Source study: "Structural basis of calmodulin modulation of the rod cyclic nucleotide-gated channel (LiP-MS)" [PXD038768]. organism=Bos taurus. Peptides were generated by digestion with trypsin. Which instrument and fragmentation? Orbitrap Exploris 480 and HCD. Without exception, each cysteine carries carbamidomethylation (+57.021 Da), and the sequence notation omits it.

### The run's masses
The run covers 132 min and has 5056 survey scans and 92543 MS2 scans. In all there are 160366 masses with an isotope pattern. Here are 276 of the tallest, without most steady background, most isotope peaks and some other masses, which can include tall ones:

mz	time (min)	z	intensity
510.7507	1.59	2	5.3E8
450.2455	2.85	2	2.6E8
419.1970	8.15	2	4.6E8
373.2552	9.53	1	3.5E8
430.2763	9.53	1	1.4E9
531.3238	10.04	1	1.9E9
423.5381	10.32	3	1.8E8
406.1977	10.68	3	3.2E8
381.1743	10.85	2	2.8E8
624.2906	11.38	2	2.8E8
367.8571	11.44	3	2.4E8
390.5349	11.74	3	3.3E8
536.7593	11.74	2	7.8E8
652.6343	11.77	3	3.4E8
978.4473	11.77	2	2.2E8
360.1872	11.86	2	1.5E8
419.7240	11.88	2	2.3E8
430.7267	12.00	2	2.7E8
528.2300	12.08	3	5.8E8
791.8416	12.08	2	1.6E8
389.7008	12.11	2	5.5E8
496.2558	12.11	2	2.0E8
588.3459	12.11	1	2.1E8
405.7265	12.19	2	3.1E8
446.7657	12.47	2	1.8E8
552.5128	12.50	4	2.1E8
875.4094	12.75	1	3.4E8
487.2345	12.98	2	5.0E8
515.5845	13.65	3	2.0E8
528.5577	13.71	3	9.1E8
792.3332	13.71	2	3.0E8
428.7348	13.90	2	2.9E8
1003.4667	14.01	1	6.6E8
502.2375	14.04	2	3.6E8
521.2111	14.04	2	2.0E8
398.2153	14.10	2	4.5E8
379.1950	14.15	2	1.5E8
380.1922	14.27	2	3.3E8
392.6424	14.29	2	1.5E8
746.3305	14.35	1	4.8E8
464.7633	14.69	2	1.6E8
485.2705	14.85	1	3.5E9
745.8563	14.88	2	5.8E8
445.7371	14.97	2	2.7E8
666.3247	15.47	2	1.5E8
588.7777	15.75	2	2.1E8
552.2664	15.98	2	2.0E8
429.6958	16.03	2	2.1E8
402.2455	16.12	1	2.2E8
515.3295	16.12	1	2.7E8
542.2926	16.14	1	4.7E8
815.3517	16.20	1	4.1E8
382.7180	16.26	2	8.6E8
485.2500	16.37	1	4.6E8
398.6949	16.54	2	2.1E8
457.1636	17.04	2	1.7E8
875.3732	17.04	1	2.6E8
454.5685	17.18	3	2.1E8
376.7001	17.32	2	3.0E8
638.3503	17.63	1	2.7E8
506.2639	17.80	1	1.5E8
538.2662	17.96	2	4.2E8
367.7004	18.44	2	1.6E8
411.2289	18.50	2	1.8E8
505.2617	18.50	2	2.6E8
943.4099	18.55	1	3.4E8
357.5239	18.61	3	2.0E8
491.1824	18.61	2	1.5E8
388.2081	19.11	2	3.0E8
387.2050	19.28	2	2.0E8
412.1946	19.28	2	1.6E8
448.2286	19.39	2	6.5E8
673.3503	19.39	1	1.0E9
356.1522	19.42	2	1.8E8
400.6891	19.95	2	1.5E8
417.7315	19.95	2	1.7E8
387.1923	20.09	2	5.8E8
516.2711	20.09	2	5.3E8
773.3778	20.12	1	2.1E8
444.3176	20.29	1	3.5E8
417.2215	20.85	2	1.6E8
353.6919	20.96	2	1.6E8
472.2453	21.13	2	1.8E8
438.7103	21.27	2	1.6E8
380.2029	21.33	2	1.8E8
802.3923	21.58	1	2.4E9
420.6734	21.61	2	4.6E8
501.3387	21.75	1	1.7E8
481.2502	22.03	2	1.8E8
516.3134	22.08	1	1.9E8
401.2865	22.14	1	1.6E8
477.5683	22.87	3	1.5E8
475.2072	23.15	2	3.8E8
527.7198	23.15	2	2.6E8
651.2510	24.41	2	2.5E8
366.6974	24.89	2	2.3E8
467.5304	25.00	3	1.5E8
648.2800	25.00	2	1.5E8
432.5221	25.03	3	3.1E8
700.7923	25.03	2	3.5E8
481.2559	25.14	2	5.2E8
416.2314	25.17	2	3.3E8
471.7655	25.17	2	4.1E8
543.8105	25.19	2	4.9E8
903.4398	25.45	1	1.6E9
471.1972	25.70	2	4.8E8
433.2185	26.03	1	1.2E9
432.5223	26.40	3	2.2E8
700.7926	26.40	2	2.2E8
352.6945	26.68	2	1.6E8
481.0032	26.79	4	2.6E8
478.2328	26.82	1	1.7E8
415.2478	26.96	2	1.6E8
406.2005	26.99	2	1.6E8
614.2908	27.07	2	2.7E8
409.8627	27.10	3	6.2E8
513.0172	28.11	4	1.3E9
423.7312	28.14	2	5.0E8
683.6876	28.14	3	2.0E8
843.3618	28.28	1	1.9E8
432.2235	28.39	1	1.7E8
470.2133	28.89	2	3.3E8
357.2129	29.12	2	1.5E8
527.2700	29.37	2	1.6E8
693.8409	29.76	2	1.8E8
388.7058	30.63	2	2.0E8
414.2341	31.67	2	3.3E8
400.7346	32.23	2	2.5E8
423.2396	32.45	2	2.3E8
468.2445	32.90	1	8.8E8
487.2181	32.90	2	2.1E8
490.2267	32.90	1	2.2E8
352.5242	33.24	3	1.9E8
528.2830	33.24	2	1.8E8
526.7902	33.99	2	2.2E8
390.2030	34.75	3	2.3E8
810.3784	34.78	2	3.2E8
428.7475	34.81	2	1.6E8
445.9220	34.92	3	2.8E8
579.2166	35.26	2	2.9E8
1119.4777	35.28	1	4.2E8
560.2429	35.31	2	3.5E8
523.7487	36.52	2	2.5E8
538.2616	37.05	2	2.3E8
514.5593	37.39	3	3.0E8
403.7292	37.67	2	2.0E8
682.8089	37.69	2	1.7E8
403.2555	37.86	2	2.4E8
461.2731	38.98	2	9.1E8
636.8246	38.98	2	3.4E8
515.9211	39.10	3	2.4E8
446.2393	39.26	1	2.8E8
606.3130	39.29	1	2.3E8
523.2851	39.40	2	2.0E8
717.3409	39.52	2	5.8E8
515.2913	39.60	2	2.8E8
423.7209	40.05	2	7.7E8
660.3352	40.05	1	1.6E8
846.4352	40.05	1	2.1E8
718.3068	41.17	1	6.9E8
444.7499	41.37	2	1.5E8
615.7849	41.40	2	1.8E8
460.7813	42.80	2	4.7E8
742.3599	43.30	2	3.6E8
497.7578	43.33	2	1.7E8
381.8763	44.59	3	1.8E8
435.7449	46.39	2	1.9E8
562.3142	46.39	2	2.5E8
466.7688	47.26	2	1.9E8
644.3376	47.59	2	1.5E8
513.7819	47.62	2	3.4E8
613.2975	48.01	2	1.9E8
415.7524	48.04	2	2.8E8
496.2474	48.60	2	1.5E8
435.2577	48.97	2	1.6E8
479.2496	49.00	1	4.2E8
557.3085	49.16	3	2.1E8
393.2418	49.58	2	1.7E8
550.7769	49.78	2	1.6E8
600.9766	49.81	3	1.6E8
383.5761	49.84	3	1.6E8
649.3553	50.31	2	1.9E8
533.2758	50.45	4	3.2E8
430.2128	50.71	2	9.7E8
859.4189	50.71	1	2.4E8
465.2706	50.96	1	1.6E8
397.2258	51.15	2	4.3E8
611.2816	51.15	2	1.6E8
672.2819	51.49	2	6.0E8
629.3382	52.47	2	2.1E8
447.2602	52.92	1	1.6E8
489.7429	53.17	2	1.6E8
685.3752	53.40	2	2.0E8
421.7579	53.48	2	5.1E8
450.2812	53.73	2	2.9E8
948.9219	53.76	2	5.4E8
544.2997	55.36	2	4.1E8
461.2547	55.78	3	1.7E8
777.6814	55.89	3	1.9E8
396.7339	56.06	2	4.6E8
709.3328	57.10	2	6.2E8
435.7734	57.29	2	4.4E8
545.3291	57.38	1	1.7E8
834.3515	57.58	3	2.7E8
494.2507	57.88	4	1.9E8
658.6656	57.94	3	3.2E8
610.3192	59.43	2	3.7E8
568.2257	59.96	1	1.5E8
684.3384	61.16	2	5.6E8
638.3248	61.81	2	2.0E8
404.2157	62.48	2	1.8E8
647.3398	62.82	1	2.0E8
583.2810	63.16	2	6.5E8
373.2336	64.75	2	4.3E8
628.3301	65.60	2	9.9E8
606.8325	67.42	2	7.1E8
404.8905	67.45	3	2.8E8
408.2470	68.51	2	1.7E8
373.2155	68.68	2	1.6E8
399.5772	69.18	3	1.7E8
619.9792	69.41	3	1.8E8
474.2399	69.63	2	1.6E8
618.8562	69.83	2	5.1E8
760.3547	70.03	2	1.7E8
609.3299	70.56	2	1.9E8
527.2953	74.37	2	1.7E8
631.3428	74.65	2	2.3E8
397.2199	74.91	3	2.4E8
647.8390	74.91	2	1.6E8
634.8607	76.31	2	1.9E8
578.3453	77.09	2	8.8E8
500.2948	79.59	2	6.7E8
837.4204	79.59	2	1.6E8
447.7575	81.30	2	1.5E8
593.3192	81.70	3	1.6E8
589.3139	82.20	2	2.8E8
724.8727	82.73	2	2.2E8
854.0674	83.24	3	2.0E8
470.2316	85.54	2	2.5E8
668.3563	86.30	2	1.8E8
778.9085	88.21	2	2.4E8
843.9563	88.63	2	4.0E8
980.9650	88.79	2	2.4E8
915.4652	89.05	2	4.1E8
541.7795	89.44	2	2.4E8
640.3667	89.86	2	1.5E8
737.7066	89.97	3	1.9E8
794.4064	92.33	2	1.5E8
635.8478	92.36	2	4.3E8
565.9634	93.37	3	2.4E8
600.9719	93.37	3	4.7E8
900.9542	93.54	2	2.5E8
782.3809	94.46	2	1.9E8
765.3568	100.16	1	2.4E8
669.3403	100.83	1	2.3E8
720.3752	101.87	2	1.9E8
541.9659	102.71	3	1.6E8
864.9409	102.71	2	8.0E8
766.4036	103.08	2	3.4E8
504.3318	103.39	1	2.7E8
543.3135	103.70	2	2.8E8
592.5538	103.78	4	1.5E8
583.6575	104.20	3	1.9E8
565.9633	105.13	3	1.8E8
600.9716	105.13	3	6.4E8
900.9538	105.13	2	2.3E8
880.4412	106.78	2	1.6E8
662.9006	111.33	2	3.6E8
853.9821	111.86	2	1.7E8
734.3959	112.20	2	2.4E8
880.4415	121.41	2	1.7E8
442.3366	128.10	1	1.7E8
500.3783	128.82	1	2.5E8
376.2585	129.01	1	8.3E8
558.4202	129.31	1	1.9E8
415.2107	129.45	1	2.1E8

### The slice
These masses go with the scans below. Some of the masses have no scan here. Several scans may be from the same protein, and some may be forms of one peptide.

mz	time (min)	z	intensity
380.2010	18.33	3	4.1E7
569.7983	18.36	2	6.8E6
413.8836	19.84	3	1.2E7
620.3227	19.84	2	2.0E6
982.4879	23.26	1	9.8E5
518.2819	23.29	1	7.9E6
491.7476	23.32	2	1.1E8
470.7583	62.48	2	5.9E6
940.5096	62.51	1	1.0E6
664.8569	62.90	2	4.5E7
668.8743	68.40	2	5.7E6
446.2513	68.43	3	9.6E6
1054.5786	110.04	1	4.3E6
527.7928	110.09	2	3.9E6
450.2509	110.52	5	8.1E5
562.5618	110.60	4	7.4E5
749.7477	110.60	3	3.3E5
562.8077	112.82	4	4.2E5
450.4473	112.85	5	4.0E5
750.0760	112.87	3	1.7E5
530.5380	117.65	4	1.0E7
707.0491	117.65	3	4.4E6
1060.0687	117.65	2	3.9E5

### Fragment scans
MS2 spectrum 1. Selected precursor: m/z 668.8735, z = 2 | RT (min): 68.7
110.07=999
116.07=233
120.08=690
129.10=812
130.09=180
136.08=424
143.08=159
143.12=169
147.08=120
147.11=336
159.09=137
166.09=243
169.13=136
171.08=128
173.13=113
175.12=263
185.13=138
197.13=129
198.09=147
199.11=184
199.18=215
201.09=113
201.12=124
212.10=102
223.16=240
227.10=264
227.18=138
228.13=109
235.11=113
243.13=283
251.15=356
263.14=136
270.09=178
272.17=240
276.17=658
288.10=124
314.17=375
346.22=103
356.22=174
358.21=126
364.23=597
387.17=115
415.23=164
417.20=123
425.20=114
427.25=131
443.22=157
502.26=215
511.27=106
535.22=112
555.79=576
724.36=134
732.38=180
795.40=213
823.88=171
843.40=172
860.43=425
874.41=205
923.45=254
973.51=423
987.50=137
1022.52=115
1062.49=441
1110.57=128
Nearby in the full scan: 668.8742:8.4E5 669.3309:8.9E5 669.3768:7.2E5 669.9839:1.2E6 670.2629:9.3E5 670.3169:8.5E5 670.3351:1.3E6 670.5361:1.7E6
Peak identities: y1 +K at 147.11, y3 +PN at 358.21, y4 +G at 415.23, y5 +S at 502.26, y7 +MV at 732.38, y8 +Q at 860.43, y9 +I at 973.51, y10 +H at 1110.57, y10²⁺ at 555.79, b2 +LL at 227.18, b3 +H at 364.23, y1-H2O at 129.10, y1-NH3 at 130.09, y8-NH3 at 843.40, b3-H2O at 346.22, a2 at 199.18, H immonium at 110.07
Match: LLHIQMVSGPNK - 99%
Protein: Retinal guanylyl cyclase 1 (GUCY2D, P55203)

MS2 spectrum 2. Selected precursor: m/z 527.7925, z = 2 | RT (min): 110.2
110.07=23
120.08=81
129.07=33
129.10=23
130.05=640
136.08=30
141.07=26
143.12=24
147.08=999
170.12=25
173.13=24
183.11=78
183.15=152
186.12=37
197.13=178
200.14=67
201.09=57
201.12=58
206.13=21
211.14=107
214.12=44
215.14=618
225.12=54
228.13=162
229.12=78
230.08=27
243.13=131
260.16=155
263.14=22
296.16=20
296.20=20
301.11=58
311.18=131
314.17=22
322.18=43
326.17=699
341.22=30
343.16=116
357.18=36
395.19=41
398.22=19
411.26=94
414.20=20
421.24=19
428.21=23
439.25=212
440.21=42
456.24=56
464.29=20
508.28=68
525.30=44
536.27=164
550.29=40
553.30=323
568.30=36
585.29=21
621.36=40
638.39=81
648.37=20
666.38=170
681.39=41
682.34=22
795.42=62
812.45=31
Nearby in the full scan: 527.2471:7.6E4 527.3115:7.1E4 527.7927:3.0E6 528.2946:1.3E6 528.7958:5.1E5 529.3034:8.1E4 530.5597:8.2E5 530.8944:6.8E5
Peak identities: y1 +Q at 147.08, y2 +L at 260.16, y7 at 812.45, b2 +EL at 243.13, b5 +PLD at 568.30, b6 +L at 681.39, b7 +N at 795.42, y1-H2O at 129.07, y1-NH3 at 130.05, y3-NH3 at 357.18, y5-NH3 at 585.29, b2-H2O at 225.12, b3-H2O at 322.18, b5-H2O at 550.29, a2 at 215.14, int LP-CO at 183.15, int LN-CO at 200.14, int LD-CO at 201.12, int LP at 211.14, int LN at 228.13, int LD at 229.12, int PLD at 326.17, int LNL at 341.22, int DLN at 343.16, int LPLD at 439.25, int LDLN at 456.24, int PLDLN at 553.30, int PLDLNL at 666.38
Match: ELPLDLNLQ - 85%; or ELPLDINIQ - 10%
Leucine and isoleucine cannot be told apart here.
Protein: Retinal guanylyl cyclase 1 (GUCY2D, P55203) (or a close relative)

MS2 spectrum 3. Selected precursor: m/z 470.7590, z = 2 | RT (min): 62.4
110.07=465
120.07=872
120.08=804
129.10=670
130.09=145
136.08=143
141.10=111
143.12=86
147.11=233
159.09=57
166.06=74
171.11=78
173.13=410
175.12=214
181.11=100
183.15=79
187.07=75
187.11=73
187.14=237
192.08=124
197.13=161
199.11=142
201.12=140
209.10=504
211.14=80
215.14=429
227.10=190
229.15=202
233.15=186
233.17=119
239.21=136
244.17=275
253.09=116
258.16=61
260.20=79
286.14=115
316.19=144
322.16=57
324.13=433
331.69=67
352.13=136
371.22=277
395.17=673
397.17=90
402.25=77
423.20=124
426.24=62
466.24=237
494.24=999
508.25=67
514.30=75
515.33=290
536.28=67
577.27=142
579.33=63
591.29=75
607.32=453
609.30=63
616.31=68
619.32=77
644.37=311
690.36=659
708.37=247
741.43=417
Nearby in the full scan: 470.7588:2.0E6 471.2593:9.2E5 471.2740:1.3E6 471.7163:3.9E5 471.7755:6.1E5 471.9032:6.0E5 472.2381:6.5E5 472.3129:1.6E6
Peak identities: y1 +T at 120.07, y2 +L at 233.15, b2 +AH at 209.10, b3 +D at 324.13, b4 +A at 395.17, b5 +V at 494.24, b6 +L at 607.32, b7 +T at 708.37, y2-H2O at 215.14, y3-H2O at 316.19, y8-H2O²⁺ at 426.24, b7-H2O at 690.36, a2 at 181.11, a5 at 466.24, a6 at 579.33, int AV-CO at 143.12, int AV at 171.11, int DA at 187.07, int HD at 253.09, int DAV at 286.14, int HDAV at 423.20, H immonium at 110.07
Match: AHDAVLTLT - 99%
Protein: Retinal guanylyl cyclase 1 (GUCY2D, P55203)

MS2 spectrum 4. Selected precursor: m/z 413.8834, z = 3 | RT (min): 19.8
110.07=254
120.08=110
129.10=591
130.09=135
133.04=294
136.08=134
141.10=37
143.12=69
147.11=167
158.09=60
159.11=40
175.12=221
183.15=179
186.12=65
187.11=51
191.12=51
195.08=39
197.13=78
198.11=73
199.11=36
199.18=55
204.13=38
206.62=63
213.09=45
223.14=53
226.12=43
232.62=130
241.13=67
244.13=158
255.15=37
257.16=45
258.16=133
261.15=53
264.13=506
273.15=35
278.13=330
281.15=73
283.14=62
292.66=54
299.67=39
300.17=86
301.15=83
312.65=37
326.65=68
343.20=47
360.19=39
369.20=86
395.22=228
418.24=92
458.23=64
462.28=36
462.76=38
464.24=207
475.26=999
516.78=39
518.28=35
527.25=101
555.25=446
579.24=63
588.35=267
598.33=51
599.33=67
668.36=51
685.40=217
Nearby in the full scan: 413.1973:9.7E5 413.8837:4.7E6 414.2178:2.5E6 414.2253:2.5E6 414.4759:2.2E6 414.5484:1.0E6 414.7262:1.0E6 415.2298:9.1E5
Peak identities: y1 +R at 175.12, y4 +GSV at 418.24, y5 +G at 475.26, y6 +L at 588.35, y7 +P at 685.40, y7²⁺ at 343.20, b2 +TR at 258.16, b3 +H at 395.22, b3²⁺ at 198.11, b4 +C at 555.25, b4²⁺ at 278.13, b5²⁺ +P at 326.65, y1-NH3 at 158.09, y2-NH3 at 257.16, y5-NH3 at 458.23, b2-NH3 at 241.13, a4 at 527.25, int SV-CO at 159.11, int SV at 187.11, int GSV-H2O at 226.12, int GSV at 244.13, int GGSV at 301.15, H immonium at 110.07, C(cam) immonium at 133.04
Match: TRHCPLGGSVR - 99%
Protein: Retinal guanylyl cyclase 1 (GUCY2D, P55203)

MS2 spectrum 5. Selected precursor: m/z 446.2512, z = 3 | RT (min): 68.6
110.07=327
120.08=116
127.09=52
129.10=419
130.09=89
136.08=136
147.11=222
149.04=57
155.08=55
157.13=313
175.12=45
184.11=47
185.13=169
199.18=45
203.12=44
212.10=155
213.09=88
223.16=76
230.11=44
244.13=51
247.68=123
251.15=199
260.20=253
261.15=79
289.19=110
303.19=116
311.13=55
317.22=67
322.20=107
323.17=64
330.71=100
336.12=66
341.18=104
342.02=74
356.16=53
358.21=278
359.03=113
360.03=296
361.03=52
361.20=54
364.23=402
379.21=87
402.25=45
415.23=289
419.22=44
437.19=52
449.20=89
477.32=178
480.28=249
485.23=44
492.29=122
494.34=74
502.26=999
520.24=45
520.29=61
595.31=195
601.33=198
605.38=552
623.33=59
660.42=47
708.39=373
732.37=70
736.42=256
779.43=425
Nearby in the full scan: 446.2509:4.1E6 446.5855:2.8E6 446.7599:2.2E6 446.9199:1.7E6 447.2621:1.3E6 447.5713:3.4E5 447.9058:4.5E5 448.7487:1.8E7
Same neutral mass as scan 1, at another charge and at about the same time. Shared peaks include that scan's b3, y1, y3, y4, y5 and y7.
Peak identities: y1 +K at 147.11, y2 +N at 261.15, y3 +P at 358.21, y4 +G at 415.23, y5 +S at 502.26, y6 +V at 601.33, y7 +M at 732.37, b3 +LLH at 364.23, b4 +I at 477.32, b5 +Q at 605.38, b5²⁺ at 303.19, b6 +M at 736.42, y1-H2O at 129.10, y1-NH3 at 130.09, y2-NH3 at 244.13, y3-NH3 at 341.18, y5-NH3 at 485.23, a2 at 199.18, int GP-CO at 127.09, int GP at 155.08, int PN-CO at 184.11, int PN at 212.10, int LH-CO at 223.16, int LH at 251.15, int SGPN at 356.16, int HIQ at 379.21, int LHIQ at 492.29, H immonium at 110.07
Match: LLHIQMVSGPNK - 99%
Protein: Retinal guanylyl cyclase 1 (GUCY2D, P55203)

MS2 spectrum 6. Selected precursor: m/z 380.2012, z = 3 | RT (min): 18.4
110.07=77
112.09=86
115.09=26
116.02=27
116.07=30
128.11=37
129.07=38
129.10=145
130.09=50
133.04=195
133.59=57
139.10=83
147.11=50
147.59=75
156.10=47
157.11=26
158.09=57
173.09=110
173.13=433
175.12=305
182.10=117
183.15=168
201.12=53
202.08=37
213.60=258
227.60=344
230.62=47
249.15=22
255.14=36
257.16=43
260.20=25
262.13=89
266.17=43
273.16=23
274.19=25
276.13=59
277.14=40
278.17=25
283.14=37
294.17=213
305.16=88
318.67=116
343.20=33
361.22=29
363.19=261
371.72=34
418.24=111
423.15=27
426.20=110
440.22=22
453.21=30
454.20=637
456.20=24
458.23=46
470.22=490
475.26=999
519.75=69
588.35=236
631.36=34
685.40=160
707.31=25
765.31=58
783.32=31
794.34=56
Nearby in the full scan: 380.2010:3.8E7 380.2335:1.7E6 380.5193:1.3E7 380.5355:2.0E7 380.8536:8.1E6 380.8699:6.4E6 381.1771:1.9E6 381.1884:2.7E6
Compared with scan 4, this peptide measures about 101.05 Da lighter. The peaks in common include scan 4's y1, y4, y5, y6, y7 and y7²⁺. Moved by the same mass, divided by the ion's charge: scan 4's b3 to 294.17 (b2 here), b3²⁺ to 147.59 (b2²⁺ here), b4 to 454.20 (b3 here), b4²⁺ to 227.60 (b3²⁺ here), b5²⁺ to 276.13 (b4²⁺ here).
Peak identities: y1 +R at 175.12, y2 +V at 274.19, y3 +S at 361.22, y4 +G at 418.24, y5 +G at 475.26, y6 +L at 588.35, y7 +P at 685.40, y7²⁺ at 343.20, b2 +RH at 294.17, b2²⁺ at 147.59, b3 +C at 454.20, b3²⁺ at 227.60, b4²⁺ +P at 276.13, y1-H2O at 157.11, y1-NH3 at 158.09, y2-NH3 at 257.16, y5-NH3 at 458.23, b2-NH3 at 277.14, a2 at 266.17, a3 at 426.20, int GGS at 202.08, H immonium at 110.07, R-NH3 immonium at 112.09, C(cam) immonium at 133.04
Match: RHCPLGGSVR - 99%
Protein: Retinal guanylyl cyclase 1 (GUCY2D, P55203)

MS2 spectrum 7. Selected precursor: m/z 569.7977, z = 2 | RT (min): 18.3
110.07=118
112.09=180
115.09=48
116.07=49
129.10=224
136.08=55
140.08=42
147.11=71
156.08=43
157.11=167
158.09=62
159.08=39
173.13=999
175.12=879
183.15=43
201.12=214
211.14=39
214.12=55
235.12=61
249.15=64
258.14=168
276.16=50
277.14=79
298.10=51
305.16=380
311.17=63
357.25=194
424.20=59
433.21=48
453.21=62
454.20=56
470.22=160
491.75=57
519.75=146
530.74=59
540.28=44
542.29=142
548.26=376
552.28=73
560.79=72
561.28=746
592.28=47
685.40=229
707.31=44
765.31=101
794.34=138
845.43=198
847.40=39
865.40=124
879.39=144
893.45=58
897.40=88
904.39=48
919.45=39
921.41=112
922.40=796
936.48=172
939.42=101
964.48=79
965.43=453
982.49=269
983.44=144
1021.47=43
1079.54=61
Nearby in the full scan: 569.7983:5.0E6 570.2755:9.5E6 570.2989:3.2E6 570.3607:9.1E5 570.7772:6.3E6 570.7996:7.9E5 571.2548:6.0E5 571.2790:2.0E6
Same neutral mass as scan 6, at another charge and at about the same time. Shared peaks include that scan's b3, y1 and y7.
Peak identities: y1 +R at 175.12, y7 at 685.40, y8 +C at 845.43, y9 +H at 982.49, y9²⁺ at 491.75, b3 +RHC at 454.20, b8²⁺ at 433.21, b9 +V at 964.48, y1-H2O at 157.11, y1-NH3 at 158.09, b2-H2O at 276.16, b2-NH3 at 277.14, b8-H2O at 847.40, b8-H2O²⁺ at 424.20, a9 at 936.48, p-H2O²⁺ at 560.79, p-NH3²⁺ at 561.28, H immonium at 110.07, R-NH3 immonium at 112.09
Match: RHCPLGGSVR - 99%
Protein: Retinal guanylyl cyclase 1 (GUCY2D, P55203)

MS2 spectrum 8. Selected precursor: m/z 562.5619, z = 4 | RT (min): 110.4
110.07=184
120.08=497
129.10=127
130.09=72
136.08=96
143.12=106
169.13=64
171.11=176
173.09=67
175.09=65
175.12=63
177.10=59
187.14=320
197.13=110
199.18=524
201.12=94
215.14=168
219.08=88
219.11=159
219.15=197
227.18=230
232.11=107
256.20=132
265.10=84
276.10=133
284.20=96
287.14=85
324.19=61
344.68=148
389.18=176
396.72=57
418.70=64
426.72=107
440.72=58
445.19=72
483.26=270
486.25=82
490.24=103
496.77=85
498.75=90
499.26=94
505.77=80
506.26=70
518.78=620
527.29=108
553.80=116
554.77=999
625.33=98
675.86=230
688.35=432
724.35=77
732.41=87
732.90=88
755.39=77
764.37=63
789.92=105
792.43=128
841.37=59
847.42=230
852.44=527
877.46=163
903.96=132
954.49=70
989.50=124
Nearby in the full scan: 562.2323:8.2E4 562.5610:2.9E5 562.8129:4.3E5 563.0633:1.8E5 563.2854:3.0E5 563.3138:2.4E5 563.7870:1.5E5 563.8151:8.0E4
Peak identities: y7 at 755.39, y8 +P at 852.44, y8²⁺ at 426.72, y9 +H at 989.50, y11²⁺ +FL at 625.33, y12²⁺ +T at 675.86, y14²⁺ +DI at 789.92, y15²⁺ +D at 847.42, y16²⁺ +L at 903.96, y17²⁺ +T at 954.49, b2 +II at 227.18, y1-H2O at 129.10, y1-NH3 at 130.09, y9-H2O²⁺ at 486.25, a2 at 199.18, int TLDD at 445.19, H immonium at 110.07, F immonium at 120.08
Match: IILTLDDITFLHPHGGNSRK - 99%
Protein: Retinal guanylyl cyclase 1 (GUCY2D, P55203)

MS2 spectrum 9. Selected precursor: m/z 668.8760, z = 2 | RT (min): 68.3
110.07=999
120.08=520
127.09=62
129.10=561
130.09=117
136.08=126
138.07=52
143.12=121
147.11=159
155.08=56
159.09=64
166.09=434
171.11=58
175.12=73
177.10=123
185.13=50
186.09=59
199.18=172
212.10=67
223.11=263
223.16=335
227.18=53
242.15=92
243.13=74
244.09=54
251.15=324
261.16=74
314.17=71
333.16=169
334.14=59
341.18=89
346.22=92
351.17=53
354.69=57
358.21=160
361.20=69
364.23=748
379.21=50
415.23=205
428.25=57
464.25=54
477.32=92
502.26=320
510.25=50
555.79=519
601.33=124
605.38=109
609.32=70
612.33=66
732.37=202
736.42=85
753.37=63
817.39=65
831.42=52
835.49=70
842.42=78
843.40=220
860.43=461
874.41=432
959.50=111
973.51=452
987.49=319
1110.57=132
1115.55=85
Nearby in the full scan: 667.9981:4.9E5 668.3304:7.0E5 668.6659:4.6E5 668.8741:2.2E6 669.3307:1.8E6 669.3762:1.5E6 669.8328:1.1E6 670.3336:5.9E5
The same precursor as scan 1 and at about the same time. The peaks in common include that scan's y3, y4, y5, y7, y8, y9, y10 and y10²⁺.
Peak identities: y1 +K at 147.11, y2 +N at 261.16, y3 +P at 358.21, y4 +G at 415.23, y5 +S at 502.26, y6 +V at 601.33, y7 +M at 732.37, y8 +Q at 860.43, y9 +I at 973.51, y10 +H at 1110.57, y10²⁺ at 555.79, y11²⁺ +L at 612.33, b2 +LL at 227.18, b3 +H at 364.23, b4 +I at 477.32, b5 +Q at 605.38, b6 +M at 736.42, b7 +V at 835.49, y1-H2O at 129.10, y1-NH3 at 130.09, y3-NH3 at 341.18, y8-H2O at 842.42, y8-NH3 at 843.40, b3-H2O at 346.22, a2 at 199.18, int GP-CO at 127.09, int GP at 155.08, int PN at 212.10, int LH-CO at 223.16, int IQ at 242.15, int LH at 251.15, int HIQ at 379.21, int HIQM at 510.25, H immonium at 110.07
Match: LLHIQMVSGPNK - 99%
Protein: Retinal guanylyl cyclase 1 (GUCY2D, P55203)

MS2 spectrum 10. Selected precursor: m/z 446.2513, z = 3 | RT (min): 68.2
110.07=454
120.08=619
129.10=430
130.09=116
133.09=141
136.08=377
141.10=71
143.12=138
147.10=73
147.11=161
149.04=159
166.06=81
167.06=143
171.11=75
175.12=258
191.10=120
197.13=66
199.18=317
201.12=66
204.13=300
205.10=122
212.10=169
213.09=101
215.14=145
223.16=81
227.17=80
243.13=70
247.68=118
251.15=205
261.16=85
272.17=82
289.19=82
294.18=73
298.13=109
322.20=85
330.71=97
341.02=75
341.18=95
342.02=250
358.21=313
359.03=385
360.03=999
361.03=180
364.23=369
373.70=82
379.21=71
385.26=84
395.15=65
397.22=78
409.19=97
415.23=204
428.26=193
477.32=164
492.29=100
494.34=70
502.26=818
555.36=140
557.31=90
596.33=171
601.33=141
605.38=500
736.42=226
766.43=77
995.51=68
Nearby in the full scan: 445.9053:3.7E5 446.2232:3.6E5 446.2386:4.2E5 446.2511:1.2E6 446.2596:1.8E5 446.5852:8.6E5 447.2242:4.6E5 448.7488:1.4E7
Same precursor as scan 5 and at about the same time. Shared peaks include that scan's b5, b6, y1, y2, y3, y4, y5 and y6.
Peak identities: y1 +K at 147.11, y2 +N at 261.16, y3 +P at 358.21, y4 +G at 415.23, y5 +S at 502.26, y6 +V at 601.33, b2 +LL at 227.17, b3 +H at 364.23, b4 +I at 477.32, b5 +Q at 605.38, b6 +M at 736.42, y1-H2O at 129.10, y1-NH3 at 130.09, y3-NH3 at 341.18, y4-H2O at 397.22, a2 at 199.18, int HIQ at 379.21, int LHIQ at 492.29, H immonium at 110.07
Match: LLHIQMVSGPNK - 99%
Protein: Retinal guanylyl cyclase 1 (GUCY2D, P55203)

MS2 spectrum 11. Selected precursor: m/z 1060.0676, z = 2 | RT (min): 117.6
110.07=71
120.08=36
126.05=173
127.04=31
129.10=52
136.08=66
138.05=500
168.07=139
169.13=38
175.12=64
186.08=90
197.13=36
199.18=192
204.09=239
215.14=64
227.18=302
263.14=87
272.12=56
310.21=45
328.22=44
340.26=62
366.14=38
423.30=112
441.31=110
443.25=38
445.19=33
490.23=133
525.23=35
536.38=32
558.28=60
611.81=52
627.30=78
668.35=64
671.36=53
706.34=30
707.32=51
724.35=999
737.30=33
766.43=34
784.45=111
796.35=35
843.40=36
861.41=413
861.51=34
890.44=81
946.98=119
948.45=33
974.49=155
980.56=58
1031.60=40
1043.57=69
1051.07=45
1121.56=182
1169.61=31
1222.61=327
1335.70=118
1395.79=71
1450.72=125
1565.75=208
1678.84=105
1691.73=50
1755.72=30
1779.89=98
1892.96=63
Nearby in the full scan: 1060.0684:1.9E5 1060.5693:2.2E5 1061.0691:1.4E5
Relative to scan 8, the neutral mass is about 128.10 Da lighter. Recurring here: that scan's b2. Shifted by that mass, divided by the ion's charge: scan 8's y7 to 627.30 (y6 here), y8 to 724.35 (y7 here), y9 to 861.41 (y8 here), y12²⁺ to 611.81 (y11²⁺ here), y17²⁺ to 890.44 (y16²⁺ here).
Peak identities: y1 +R at 175.12, y5 at 490.23, y6 +H at 627.30, y7 +P at 724.35, y8 +H at 861.41, y9 +L at 974.49, y10 +F at 1121.56, y11 +T at 1222.61, y11²⁺ at 611.81, y12 +I at 1335.70, y12²⁺ at 668.35, y13 +D at 1450.72, y14 +D at 1565.75, y15 +L at 1678.84, y16 +T at 1779.89, y16²⁺ at 890.44, y17 +L at 1892.96, y17²⁺ at 946.98, b2 +II at 227.18, b3 +L at 340.26, b4 +T at 441.31, b7 +LDD at 784.45, b12 at 1395.79, y7-H2O at 706.34, y7-NH3 at 707.32, y8-H2O at 843.40, b4-H2O at 423.30, b5-H2O at 536.38, b7-H2O at 766.43, b9-H2O at 980.56, a2 at 199.18, p-H2O²⁺ at 1051.07, int LT-H2O at 197.13, int LT at 215.14, int ILT-H2O at 310.21, int ILT at 328.22, int LTLD at 443.25, int TLDD at 445.19, H immonium at 110.07, F immonium at 120.08
Match: IILTLDDITFLHPHGGNSR - 99%
Protein: Retinal guanylyl cyclase 1 (GUCY2D, P55203)

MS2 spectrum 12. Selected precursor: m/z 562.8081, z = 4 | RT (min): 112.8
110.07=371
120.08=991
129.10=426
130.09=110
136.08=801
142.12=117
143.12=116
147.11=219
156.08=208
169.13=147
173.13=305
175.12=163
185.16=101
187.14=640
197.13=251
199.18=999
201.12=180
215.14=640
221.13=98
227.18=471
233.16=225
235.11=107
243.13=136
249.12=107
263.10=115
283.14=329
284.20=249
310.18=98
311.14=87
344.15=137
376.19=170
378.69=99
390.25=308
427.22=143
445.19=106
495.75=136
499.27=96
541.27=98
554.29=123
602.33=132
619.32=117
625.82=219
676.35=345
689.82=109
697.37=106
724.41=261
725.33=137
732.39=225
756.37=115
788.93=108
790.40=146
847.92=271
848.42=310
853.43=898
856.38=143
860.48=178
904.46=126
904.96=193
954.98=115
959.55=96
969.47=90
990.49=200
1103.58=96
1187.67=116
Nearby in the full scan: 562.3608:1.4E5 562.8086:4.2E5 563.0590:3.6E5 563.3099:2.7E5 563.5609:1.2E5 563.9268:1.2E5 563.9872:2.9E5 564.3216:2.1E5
Compared with scan 8, this peptide measures about 0.98 Da heavier. Recurring here: scan 8's b2. Moved by the same mass, divided by the ion's charge: scan 8's y7 to 756.37, y8 to 853.43, y8²⁺ to 427.22, y9 to 990.49, y11²⁺ to 625.82.
Peak identities: y1 +K at 147.11, y3 +SR at 390.25, y6 +GGN[Deamidated] at 619.32, y7 +H at 756.37, y7²⁺ at 378.69, y8 +P at 853.43, y8²⁺ at 427.22, y9 +H at 990.49, y9²⁺ at 495.75, y10 +L at 1103.58, y11²⁺ +F at 625.82, y12²⁺ +T at 676.35, y14²⁺ +DI at 790.40, y15²⁺ +D at 847.92, y16²⁺ +L at 904.46, y17²⁺ +T at 954.98, b2 +II at 227.18, y1-H2O at 129.10, y1-NH3 at 130.09, a2 at 199.18, int LT-CO at 187.14, int LT-H2O at 197.13, int LT at 215.14, int TF-CO at 221.13, int TF at 249.12, int LDD at 344.15, int TLDD at 445.19, int TFLH at 499.27, H immonium at 110.07, F immonium at 120.08, y15²⁺ iso1 at 848.42, y16²⁺ iso1 at 904.96
Match: IILTLDDITFLHPHGGN[Deamidated]SRK - 98%
Protein: Retinal guanylyl cyclase 1 (GUCY2D, P55203)

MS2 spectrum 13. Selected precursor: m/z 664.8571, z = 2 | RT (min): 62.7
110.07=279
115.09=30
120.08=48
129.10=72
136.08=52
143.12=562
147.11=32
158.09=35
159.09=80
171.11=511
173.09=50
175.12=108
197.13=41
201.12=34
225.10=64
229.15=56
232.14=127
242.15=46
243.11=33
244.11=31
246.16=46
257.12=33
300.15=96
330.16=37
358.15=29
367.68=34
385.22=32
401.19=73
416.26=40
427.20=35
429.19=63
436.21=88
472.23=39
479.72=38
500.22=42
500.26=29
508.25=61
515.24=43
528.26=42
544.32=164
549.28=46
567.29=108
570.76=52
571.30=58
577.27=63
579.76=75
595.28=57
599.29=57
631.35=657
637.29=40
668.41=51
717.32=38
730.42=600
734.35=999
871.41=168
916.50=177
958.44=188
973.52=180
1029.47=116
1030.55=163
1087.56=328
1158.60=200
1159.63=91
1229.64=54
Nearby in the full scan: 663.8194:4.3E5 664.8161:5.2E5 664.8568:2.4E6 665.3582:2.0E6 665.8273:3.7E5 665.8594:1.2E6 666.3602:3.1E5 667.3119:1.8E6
Peak identities: y1 +R at 175.12, y2 +A at 246.16, y4 +AV at 416.26, y6 +GA at 544.32, y7 +S at 631.35, y8 +V at 730.42, y9 +W at 916.50, y10 +G at 973.52, y12 +GG at 1087.56, y13 +A at 1158.60, y14 +A at 1229.64, b2 +VA at 171.11, b3 +A at 242.15, b7 at 599.29, y1-NH3 at 158.09, a2 at 143.12, int AGGG at 243.11, int GW at 244.11, int AAGG at 257.12, int GGGW at 358.15, W immonium at 159.09
Match: VAAGGGWVSGAAVAR - 99%
Protein: Retinal guanylyl cyclase 1 (GUCY2D, P55203)

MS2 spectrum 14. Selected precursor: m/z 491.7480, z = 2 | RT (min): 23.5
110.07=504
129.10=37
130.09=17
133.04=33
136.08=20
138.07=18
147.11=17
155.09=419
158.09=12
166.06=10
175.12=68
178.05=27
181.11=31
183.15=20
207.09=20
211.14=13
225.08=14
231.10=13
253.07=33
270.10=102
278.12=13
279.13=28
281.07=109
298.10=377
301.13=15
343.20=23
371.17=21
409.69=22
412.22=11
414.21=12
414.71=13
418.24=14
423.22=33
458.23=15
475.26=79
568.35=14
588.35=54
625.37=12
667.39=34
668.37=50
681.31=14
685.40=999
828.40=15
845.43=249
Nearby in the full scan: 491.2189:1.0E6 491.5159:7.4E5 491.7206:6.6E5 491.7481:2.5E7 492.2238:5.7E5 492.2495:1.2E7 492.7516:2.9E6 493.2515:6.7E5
Compared with scan 7, this peptide measures about 156.10 Da lighter. Shared peaks include scan 7's y1, y7 and y8. Shifted by that mass: scan 7's b3 to 298.10 (b2 here).
Peak identities: y1 +R at 175.12, y4 +GSV at 418.24, y5 +G at 475.26, y6 +L at 588.35, y7 +P at 685.40, y7²⁺ at 343.20, y8 +C at 845.43, y8²⁺ at 423.22, b2 +HC at 298.10, y1-NH3 at 158.09, y5-NH3 at 458.23, y7-H2O at 667.39, y7-NH3 at 668.37, y8-NH3 at 828.40, y8-H2O²⁺ at 414.21, y8-NH3²⁺ at 414.71, a2 at 270.10, int PL-CO at 183.15, int PL at 211.14, int CPL at 371.17, int PLGGS at 412.22, H immonium at 110.07, C(cam) immonium at 133.04
Match: HCPLGGSVR - 99%
Protein: Retinal guanylyl cyclase 1 (GUCY2D, P55203)

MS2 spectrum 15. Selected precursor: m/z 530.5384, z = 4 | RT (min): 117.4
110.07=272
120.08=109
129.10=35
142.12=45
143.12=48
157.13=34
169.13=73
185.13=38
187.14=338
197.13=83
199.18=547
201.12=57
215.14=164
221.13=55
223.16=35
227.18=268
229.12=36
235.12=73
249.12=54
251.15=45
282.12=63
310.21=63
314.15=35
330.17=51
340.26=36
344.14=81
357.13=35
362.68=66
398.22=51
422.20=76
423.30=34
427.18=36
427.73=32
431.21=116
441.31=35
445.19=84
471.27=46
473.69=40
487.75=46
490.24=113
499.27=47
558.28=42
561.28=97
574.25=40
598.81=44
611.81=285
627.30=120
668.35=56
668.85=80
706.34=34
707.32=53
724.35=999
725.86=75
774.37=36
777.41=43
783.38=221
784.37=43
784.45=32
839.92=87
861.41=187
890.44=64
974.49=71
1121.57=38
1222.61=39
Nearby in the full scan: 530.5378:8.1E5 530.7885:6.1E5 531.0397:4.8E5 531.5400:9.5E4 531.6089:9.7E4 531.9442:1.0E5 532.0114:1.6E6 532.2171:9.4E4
Same neutral mass as scan 11, in a different charge state and at about the same time. The peaks in common include that scan's y7, y8, y9, y10, y11, y11²⁺, y12²⁺ and y16²⁺.
Peak identities: y5 at 490.24, y6 +H at 627.30, y6²⁺ at 314.15, y7 +P at 724.35, y7²⁺ at 362.68, y8 +H at 861.41, y8²⁺ at 431.21, y9 +L at 974.49, y9²⁺ at 487.75, y10 +F at 1121.57, y10²⁺ at 561.28, y11 +T at 1222.61, y11²⁺ at 611.81, y12²⁺ +I at 668.35, y13²⁺ +D at 725.86, y14²⁺ +D at 783.38, y15²⁺ +L at 839.92, y16²⁺ +T at 890.44, b2 +II at 227.18, b3 +L at 340.26, b4 +T at 441.31, b7 +LDD at 784.45, y7-H2O at 706.34, y7-NH3 at 707.32, y8-H2O²⁺ at 422.20, y14-H2O²⁺ at 774.37, b4-H2O at 423.30, a2 at 199.18, int LT-CO at 187.14, int LT-H2O at 197.13, int LD-CO at 201.12, int LT at 215.14, int TF-CO at 221.13, int LH-CO at 223.16, int LD at 229.12, int HP at 235.12, int TF at 249.12, int LH at 251.15, int TLD at 330.17, int LDD at 344.14, int FLH at 398.22, int TLDD at 445.19, int TFLH at 499.27, H immonium at 110.07, F immonium at 120.08, y12²⁺ iso1 at 668.85
Match: IILTLDDITFLHPHGGNSR - 99%
Protein: Retinal guanylyl cyclase 1 (GUCY2D, P55203)

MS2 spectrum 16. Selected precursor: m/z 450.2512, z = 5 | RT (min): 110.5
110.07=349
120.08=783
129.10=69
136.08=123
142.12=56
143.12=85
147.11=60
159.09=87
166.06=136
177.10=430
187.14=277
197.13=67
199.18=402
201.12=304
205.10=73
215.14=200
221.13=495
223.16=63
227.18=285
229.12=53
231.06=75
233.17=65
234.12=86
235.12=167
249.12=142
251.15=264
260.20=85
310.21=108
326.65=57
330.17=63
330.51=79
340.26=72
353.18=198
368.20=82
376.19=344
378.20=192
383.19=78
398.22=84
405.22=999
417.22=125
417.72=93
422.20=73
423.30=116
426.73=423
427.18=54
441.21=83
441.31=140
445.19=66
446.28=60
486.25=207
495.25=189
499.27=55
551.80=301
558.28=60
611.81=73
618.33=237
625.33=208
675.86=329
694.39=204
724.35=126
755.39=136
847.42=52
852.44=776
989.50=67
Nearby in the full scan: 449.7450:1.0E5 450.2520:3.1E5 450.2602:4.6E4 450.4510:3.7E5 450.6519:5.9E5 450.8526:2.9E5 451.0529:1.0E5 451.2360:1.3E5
Same neutral mass as scan 8, in a different charge state and at about the same time. The peaks in common include that scan's b2, y7, y8, y8²⁺, y9, y11²⁺, y12²⁺ and y15²⁺.
Peak identities: y1 +K at 147.11, y6 at 618.33, y7 +H at 755.39, y7²⁺ at 378.20, y8 +P at 852.44, y8²⁺ at 426.73, y9 +H at 989.50, y9²⁺ at 495.25, y9³⁺ at 330.51, y10²⁺ +L at 551.80, y10³⁺ at 368.20, y11²⁺ +F at 625.33, y11³⁺ at 417.22, y12²⁺ +T at 675.86, y15²⁺ +DDI at 847.42, b2 +II at 227.18, b3 +L at 340.26, b4 +T at 441.31, y1-H2O at 129.10, y8-H2O²⁺ at 417.72, y9-H2O²⁺ at 486.25, b4-H2O at 423.30, a2 at 199.18, int LT-CO at 187.14, int LT-H2O at 197.13, int LD-CO at 201.12, int LT at 215.14, int TF-CO at 221.13, int LH-CO at 223.16, int LD at 229.12, int DD at 231.06, int HP at 235.12, int TF at 249.12, int LH at 251.15, int TLD at 330.17, int FLH at 398.22, int TLDD at 445.19, int TFLH at 499.27, H immonium at 110.07, F immonium at 120.08
Match: IILTLDDITFLHPHGGNSRK - 99%
Protein: Retinal guanylyl cyclase 1 (GUCY2D, P55203)

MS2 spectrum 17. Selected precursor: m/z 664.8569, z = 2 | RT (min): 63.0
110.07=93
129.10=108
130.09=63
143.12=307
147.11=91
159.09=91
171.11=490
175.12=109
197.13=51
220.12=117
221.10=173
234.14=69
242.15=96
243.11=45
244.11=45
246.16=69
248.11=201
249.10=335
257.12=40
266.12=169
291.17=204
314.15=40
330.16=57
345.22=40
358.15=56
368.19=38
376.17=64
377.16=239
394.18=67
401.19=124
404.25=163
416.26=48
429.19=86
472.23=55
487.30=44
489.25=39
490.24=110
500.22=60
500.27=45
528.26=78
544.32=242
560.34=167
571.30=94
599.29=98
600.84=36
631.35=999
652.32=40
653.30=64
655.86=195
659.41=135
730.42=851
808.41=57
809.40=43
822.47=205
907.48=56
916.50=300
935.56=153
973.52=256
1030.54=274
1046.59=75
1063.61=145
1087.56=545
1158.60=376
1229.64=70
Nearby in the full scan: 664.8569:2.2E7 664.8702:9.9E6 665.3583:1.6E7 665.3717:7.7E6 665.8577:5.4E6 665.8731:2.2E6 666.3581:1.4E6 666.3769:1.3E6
The same precursor as scan 13 and at about the same time. The peaks in common include scan 13's y6, y7, y8, y9, y10, y12, y13 and y14.
Peak identities: y1 +R at 175.12, y2 +A at 246.16, y3 +V at 345.22, y4 +A at 416.26, y5 +A at 487.30, y6 +G at 544.32, y7 +S at 631.35, y8 +V at 730.42, y9 +W at 916.50, y10 +G at 973.52, y11 +G at 1030.54, y12 +G at 1087.56, y13 +A at 1158.60, y14 +A at 1229.64, b2 +VA at 171.11, b3 +A at 242.15, b7 at 599.29, a2 at 143.12, a7 at 571.30, int AGGG at 243.11, int GW at 244.11, int AAGG at 257.12, int GGGW at 358.15, W immonium at 159.09
Match: VAAGGGWVSGAAVAR - 99%
Protein: Retinal guanylyl cyclase 1 (GUCY2D, P55203)
Probable second peptide in the scan: QHQLYVGVLGSK/2 at m/z 664.87, with y1 at 147.11, y2 at 234.14, b2 at 266.12, y3 at 291.17, b3 at 394.18, y4 at 404.25, y6 at 560.34, y7 at 659.41, y8 at 822.47, y9 at 935.56, y10 at 1063.61

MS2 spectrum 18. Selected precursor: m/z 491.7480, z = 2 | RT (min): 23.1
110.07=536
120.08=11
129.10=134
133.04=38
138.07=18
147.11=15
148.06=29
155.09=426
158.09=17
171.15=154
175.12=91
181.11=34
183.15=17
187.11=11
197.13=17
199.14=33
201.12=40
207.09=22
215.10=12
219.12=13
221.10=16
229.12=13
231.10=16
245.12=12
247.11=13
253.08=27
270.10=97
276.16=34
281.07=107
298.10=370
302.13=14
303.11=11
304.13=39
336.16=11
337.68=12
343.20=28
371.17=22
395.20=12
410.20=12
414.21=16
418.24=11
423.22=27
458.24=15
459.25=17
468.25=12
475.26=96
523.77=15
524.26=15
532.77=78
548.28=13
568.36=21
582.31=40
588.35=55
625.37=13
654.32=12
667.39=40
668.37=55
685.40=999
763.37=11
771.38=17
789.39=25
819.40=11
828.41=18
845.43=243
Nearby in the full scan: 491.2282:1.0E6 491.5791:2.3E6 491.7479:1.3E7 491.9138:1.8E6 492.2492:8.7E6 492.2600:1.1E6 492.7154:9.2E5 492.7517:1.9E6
Same precursor as scan 14 and at about the same time. Shared peaks include scan 14's y1, y4, y5, y6, y7, y7²⁺, y8 and y8²⁺.
Peak identities: y1 +R at 175.12, y4 +GSV at 418.24, y5 +G at 475.26, y6 +L at 588.35, y7 +P at 685.40, y7²⁺ at 343.20, y8 +C at 845.43, y8²⁺ at 423.22, b2 +HC at 298.10, y1-NH3 at 158.09, y5-NH3 at 458.24, y7-H2O at 667.39, y7-NH3 at 668.37, y8-NH3 at 828.41, y8-H2O²⁺ at 414.21, a2 at 270.10, int SV at 187.11, int CPL at 371.17, H immonium at 110.07, C(cam) immonium at 133.04
Match: HCPLGGSVR - 99%
Protein: Retinal guanylyl cyclase 1 (GUCY2D, P55203)

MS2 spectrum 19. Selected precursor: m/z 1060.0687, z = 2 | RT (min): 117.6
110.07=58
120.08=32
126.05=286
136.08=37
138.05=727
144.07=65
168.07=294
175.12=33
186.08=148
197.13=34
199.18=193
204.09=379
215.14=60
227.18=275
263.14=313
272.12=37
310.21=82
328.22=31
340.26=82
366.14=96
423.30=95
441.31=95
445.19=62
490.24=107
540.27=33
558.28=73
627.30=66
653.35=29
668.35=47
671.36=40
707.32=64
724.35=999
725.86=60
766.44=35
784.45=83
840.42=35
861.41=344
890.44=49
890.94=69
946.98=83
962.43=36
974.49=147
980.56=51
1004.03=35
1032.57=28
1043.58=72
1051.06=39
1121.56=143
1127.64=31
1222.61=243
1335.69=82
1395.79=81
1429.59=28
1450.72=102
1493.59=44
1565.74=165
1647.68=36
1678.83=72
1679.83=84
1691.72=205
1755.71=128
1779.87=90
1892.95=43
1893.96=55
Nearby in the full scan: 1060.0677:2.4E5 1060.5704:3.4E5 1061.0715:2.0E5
The same neutral mass as scan 15, at another charge and at about the same time. Shared peaks include scan 15's y7, y8, y9, y10, y11, y12²⁺, y13²⁺ and y16²⁺.
Peak identities: y1 +R at 175.12, y5 at 490.24, y6 +H at 627.30, y7 +P at 724.35, y8 +H at 861.41, y9 +L at 974.49, y10 +F at 1121.56, y11 +T at 1222.61, y12 +I at 1335.69, y12²⁺ at 668.35, y13 +D at 1450.72, y13²⁺ at 725.86, y14 +D at 1565.74, y15 +L at 1678.83, y16 +T at 1779.87, y16²⁺ at 890.44, y17 +L at 1892.95, y17²⁺ at 946.98, b2 +II at 227.18, b3 +L at 340.26, b4 +T at 441.31, b7 +LDD at 784.45, b12 at 1395.79, y7-NH3 at 707.32, b4-H2O at 423.30, b7-H2O at 766.44, b9-H2O at 980.56, b10-H2O at 1127.64, a2 at 199.18, p-H2O²⁺ at 1051.06, int LT-H2O at 197.13, int LT at 215.14, int ILT-H2O at 310.21, int ILT at 328.22, int TLDD at 445.19, H immonium at 110.07, F immonium at 120.08, y16²⁺ iso1 at 890.94, y15 iso1 at 1679.83, y17 iso1 at 1893.96
Match: IILTLDDITFLHPHGGNSR - 99%
Protein: Retinal guanylyl cyclase 1 (GUCY2D, P55203)

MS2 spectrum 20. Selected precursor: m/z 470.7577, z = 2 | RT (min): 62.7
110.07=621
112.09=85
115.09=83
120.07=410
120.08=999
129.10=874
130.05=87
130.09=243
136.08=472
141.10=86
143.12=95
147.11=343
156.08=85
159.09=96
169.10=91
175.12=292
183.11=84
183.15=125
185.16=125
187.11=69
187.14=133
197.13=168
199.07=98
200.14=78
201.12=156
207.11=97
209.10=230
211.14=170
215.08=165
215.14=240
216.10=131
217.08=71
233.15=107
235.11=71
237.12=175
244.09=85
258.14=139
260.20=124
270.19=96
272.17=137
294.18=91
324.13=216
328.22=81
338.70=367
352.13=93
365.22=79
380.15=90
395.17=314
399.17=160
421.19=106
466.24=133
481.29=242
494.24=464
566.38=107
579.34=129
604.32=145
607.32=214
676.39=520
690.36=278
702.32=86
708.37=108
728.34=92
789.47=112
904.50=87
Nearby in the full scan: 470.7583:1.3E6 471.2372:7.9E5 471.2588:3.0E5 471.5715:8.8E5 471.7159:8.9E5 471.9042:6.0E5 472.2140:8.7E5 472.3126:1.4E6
The same precursor as scan 3 and at about the same time. Recurring here: that scan's b2, b3, b4, b5, b6, b7, y1 and y2.
Peak identities: y1 +T at 120.07, y2 +L at 233.15, b2 +AH at 209.10, b3 +D at 324.13, b4 +A at 395.17, b5 +V at 494.24, b6 +L at 607.32, b7 +T at 708.37, y2-H2O at 215.14, b7-H2O at 690.36, a5 at 466.24, int LTL at 328.22, H immonium at 110.07
Match: AHDAVLTLT - 99%
Protein: Retinal guanylyl cyclase 1 (GUCY2D, P55203)

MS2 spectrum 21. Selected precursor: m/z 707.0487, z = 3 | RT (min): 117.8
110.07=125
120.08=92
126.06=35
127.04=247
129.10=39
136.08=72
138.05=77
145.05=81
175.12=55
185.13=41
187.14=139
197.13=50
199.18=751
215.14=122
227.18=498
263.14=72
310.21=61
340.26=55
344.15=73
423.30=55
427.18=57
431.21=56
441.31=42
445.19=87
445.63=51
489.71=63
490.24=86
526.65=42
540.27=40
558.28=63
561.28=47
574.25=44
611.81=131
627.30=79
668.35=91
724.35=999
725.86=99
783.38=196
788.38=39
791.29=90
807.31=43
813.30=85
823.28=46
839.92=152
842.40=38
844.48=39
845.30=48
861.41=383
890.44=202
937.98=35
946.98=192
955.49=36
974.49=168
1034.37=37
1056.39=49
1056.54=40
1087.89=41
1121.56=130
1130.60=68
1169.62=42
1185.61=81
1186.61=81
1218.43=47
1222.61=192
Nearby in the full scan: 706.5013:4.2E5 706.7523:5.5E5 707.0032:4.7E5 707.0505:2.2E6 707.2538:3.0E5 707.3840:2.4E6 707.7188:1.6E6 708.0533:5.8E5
Same neutral mass as scan 15, at another charge and at about the same time. Recurring here: that scan's y10²⁺, y11, y11²⁺, y12²⁺, y13²⁺, y14²⁺, y15²⁺ and y16²⁺.
Peak identities: y1 +R at 175.12, y5 at 490.24, y6 +H at 627.30, y7 +P at 724.35, y8 +H at 861.41, y8²⁺ at 431.21, y9 +L at 974.49, y10 +F at 1121.56, y10²⁺ at 561.28, y11 +T at 1222.61, y11²⁺ at 611.81, y12²⁺ +I at 668.35, y13²⁺ +D at 725.86, y14²⁺ +D at 783.38, y15²⁺ +L at 839.92, y16²⁺ +T at 890.44, y17²⁺ +L at 946.98, b2 +II at 227.18, b3 +L at 340.26, b4 +T at 441.31, y17-H2O²⁺ at 937.98, b4-H2O at 423.30, a2 at 199.18, int LT-CO at 187.14, int LT-H2O at 197.13, int LT at 215.14, int LDD at 344.15, int TLDD at 445.19, H immonium at 110.07, F immonium at 120.08
Match: IILTLDDITFLHPHGGNSR - 99%
Protein: Retinal guanylyl cyclase 1 (GUCY2D, P55203)

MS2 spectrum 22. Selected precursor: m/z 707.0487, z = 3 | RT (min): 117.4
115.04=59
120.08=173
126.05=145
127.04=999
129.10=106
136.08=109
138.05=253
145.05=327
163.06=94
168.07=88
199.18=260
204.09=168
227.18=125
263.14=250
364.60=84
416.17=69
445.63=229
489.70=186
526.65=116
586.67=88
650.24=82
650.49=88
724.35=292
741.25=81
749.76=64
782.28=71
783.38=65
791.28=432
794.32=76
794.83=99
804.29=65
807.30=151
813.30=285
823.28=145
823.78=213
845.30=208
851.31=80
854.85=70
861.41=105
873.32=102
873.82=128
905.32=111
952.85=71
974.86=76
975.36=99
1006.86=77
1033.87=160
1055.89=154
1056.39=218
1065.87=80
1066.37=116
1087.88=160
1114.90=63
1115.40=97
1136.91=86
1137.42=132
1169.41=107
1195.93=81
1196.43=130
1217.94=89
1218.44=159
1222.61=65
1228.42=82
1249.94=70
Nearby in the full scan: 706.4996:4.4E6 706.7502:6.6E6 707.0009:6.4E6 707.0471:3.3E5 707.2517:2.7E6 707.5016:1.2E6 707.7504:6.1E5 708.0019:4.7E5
Same precursor as scan 21 and at about the same time. Recurring here: scan 21's b2, y7, y8, y11 and y14²⁺.
Peak identities: y7 at 724.35, y8 +H at 861.41, y11 +TFL at 1222.61, y14²⁺ +DDI at 783.38, b2 +II at 227.18, a2 at 199.18, F immonium at 120.08
Match: IILTLDDITFLHPHGGNSR - 90%
Protein: Retinal guanylyl cyclase 1 (GUCY2D, P55203)

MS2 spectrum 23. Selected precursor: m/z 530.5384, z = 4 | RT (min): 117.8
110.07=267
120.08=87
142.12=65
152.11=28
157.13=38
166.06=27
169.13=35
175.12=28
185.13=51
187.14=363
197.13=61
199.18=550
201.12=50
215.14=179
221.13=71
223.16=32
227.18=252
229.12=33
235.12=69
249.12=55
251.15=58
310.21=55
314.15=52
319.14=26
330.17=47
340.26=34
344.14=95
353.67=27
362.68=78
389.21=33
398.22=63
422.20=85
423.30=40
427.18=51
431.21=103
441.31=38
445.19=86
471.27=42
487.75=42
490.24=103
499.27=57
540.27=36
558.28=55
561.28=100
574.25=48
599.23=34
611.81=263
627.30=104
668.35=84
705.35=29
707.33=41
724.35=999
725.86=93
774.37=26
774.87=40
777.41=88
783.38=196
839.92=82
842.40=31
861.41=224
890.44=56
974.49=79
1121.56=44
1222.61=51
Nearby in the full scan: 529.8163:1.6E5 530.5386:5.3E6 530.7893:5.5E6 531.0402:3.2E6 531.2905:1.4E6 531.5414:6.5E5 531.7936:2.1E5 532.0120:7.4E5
The same precursor as scan 15 and at about the same time. Shared peaks include scan 15's y10²⁺, y11, y11²⁺, y12²⁺, y13²⁺, y14²⁺, y15²⁺ and y16²⁺.
Peak identities: y1 +R at 175.12, y5 at 490.24, y6 +H at 627.30, y6²⁺ at 314.15, y7 +P at 724.35, y7²⁺ at 362.68, y8 +H at 861.41, y8²⁺ at 431.21, y9 +L at 974.49, y9²⁺ at 487.75, y10 +F at 1121.56, y10²⁺ at 561.28, y11 +T at 1222.61, y11²⁺ at 611.81, y12²⁺ +I at 668.35, y13²⁺ +D at 725.86, y14²⁺ +D at 783.38, y15²⁺ +L at 839.92, y16²⁺ +T at 890.44, b2 +II at 227.18, b3 +L at 340.26, b4 +T at 441.31, y7-NH3 at 707.33, y7-H2O²⁺ at 353.67, y8-H2O²⁺ at 422.20, y14-H2O²⁺ at 774.37, b4-H2O at 423.30, a2 at 199.18, int LT-CO at 187.14, int LT-H2O at 197.13, int LD-CO at 201.12, int LT at 215.14, int TF-CO at 221.13, int LH-CO at 223.16, int LD at 229.12, int HP at 235.12, int TF at 249.12, int LH at 251.15, int TLD at 330.17, int LDD at 344.14, int FLH at 398.22, int TLDD at 445.19, int TFLH at 499.27, H immonium at 110.07, F immonium at 120.08, y14-H2O²⁺ iso1 at 774.87
Match: IILTLDDITFLHPHGGNSR - 99%
Protein: Retinal guanylyl cyclase 1 (GUCY2D, P55203)

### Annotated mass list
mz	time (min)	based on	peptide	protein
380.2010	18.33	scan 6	RHCPLGGSVR	GUCY2D
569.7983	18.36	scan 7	RHCPLGGSVR	GUCY2D
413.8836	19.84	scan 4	TRHCPLGGSVR	GUCY2D
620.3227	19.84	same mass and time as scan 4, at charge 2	TRHCPLGGSVR	GUCY2D
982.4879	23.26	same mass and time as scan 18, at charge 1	HCPLGGSVR	GUCY2D
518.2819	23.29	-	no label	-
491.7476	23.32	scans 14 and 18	HCPLGGSVR	GUCY2D
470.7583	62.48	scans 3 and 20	AHDAVLTLT	GUCY2D
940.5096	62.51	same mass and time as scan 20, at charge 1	AHDAVLTLT	GUCY2D
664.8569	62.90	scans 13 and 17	VAAGGGWVSGAAVAR	GUCY2D
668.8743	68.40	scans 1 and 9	LLHIQMVSGPNK	GUCY2D
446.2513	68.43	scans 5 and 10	LLHIQMVSGPNK	GUCY2D
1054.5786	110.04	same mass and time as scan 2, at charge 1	ELPLDLNLQ	GUCY2D (or a close relative)
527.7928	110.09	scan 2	ELPLDLNLQ	GUCY2D (or a close relative)
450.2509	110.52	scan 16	IILTLDDITFLHPHGGNSRK	GUCY2D
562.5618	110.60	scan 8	IILTLDDITFLHPHGGNSRK	GUCY2D
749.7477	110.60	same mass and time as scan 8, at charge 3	IILTLDDITFLHPHGGNSRK	GUCY2D
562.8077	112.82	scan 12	IILTLDDITFLHPHGGN[Deamidated]SRK	GUCY2D
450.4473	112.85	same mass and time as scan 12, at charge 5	IILTLDDITFLHPHGGN[Deamidated]SRK	GUCY2D
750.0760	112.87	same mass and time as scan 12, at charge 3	IILTLDDITFLHPHGGN[Deamidated]SRK	GUCY2D
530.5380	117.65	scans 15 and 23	IILTLDDITFLHPHGGNSR	GUCY2D
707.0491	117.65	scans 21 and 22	IILTLDDITFLHPHGGNSR	GUCY2D
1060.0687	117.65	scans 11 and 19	IILTLDDITFLHPHGGNSR	GUCY2D

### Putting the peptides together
- Scans 1, 2, 3, 4, 5, 6, 7, 8, 9, 10, 11, 12, 13, 14, 15, 16, 17, 18, 19, 20, 21, 22 and 23: 9 peptides of Retinal guanylyl cyclase 1 (GUCY2D, P55203). These scans cover residues 309-327, 338-346, 371-385 and 496-527 of its 1110 residues. 1 of the peptides could also come from a close relative.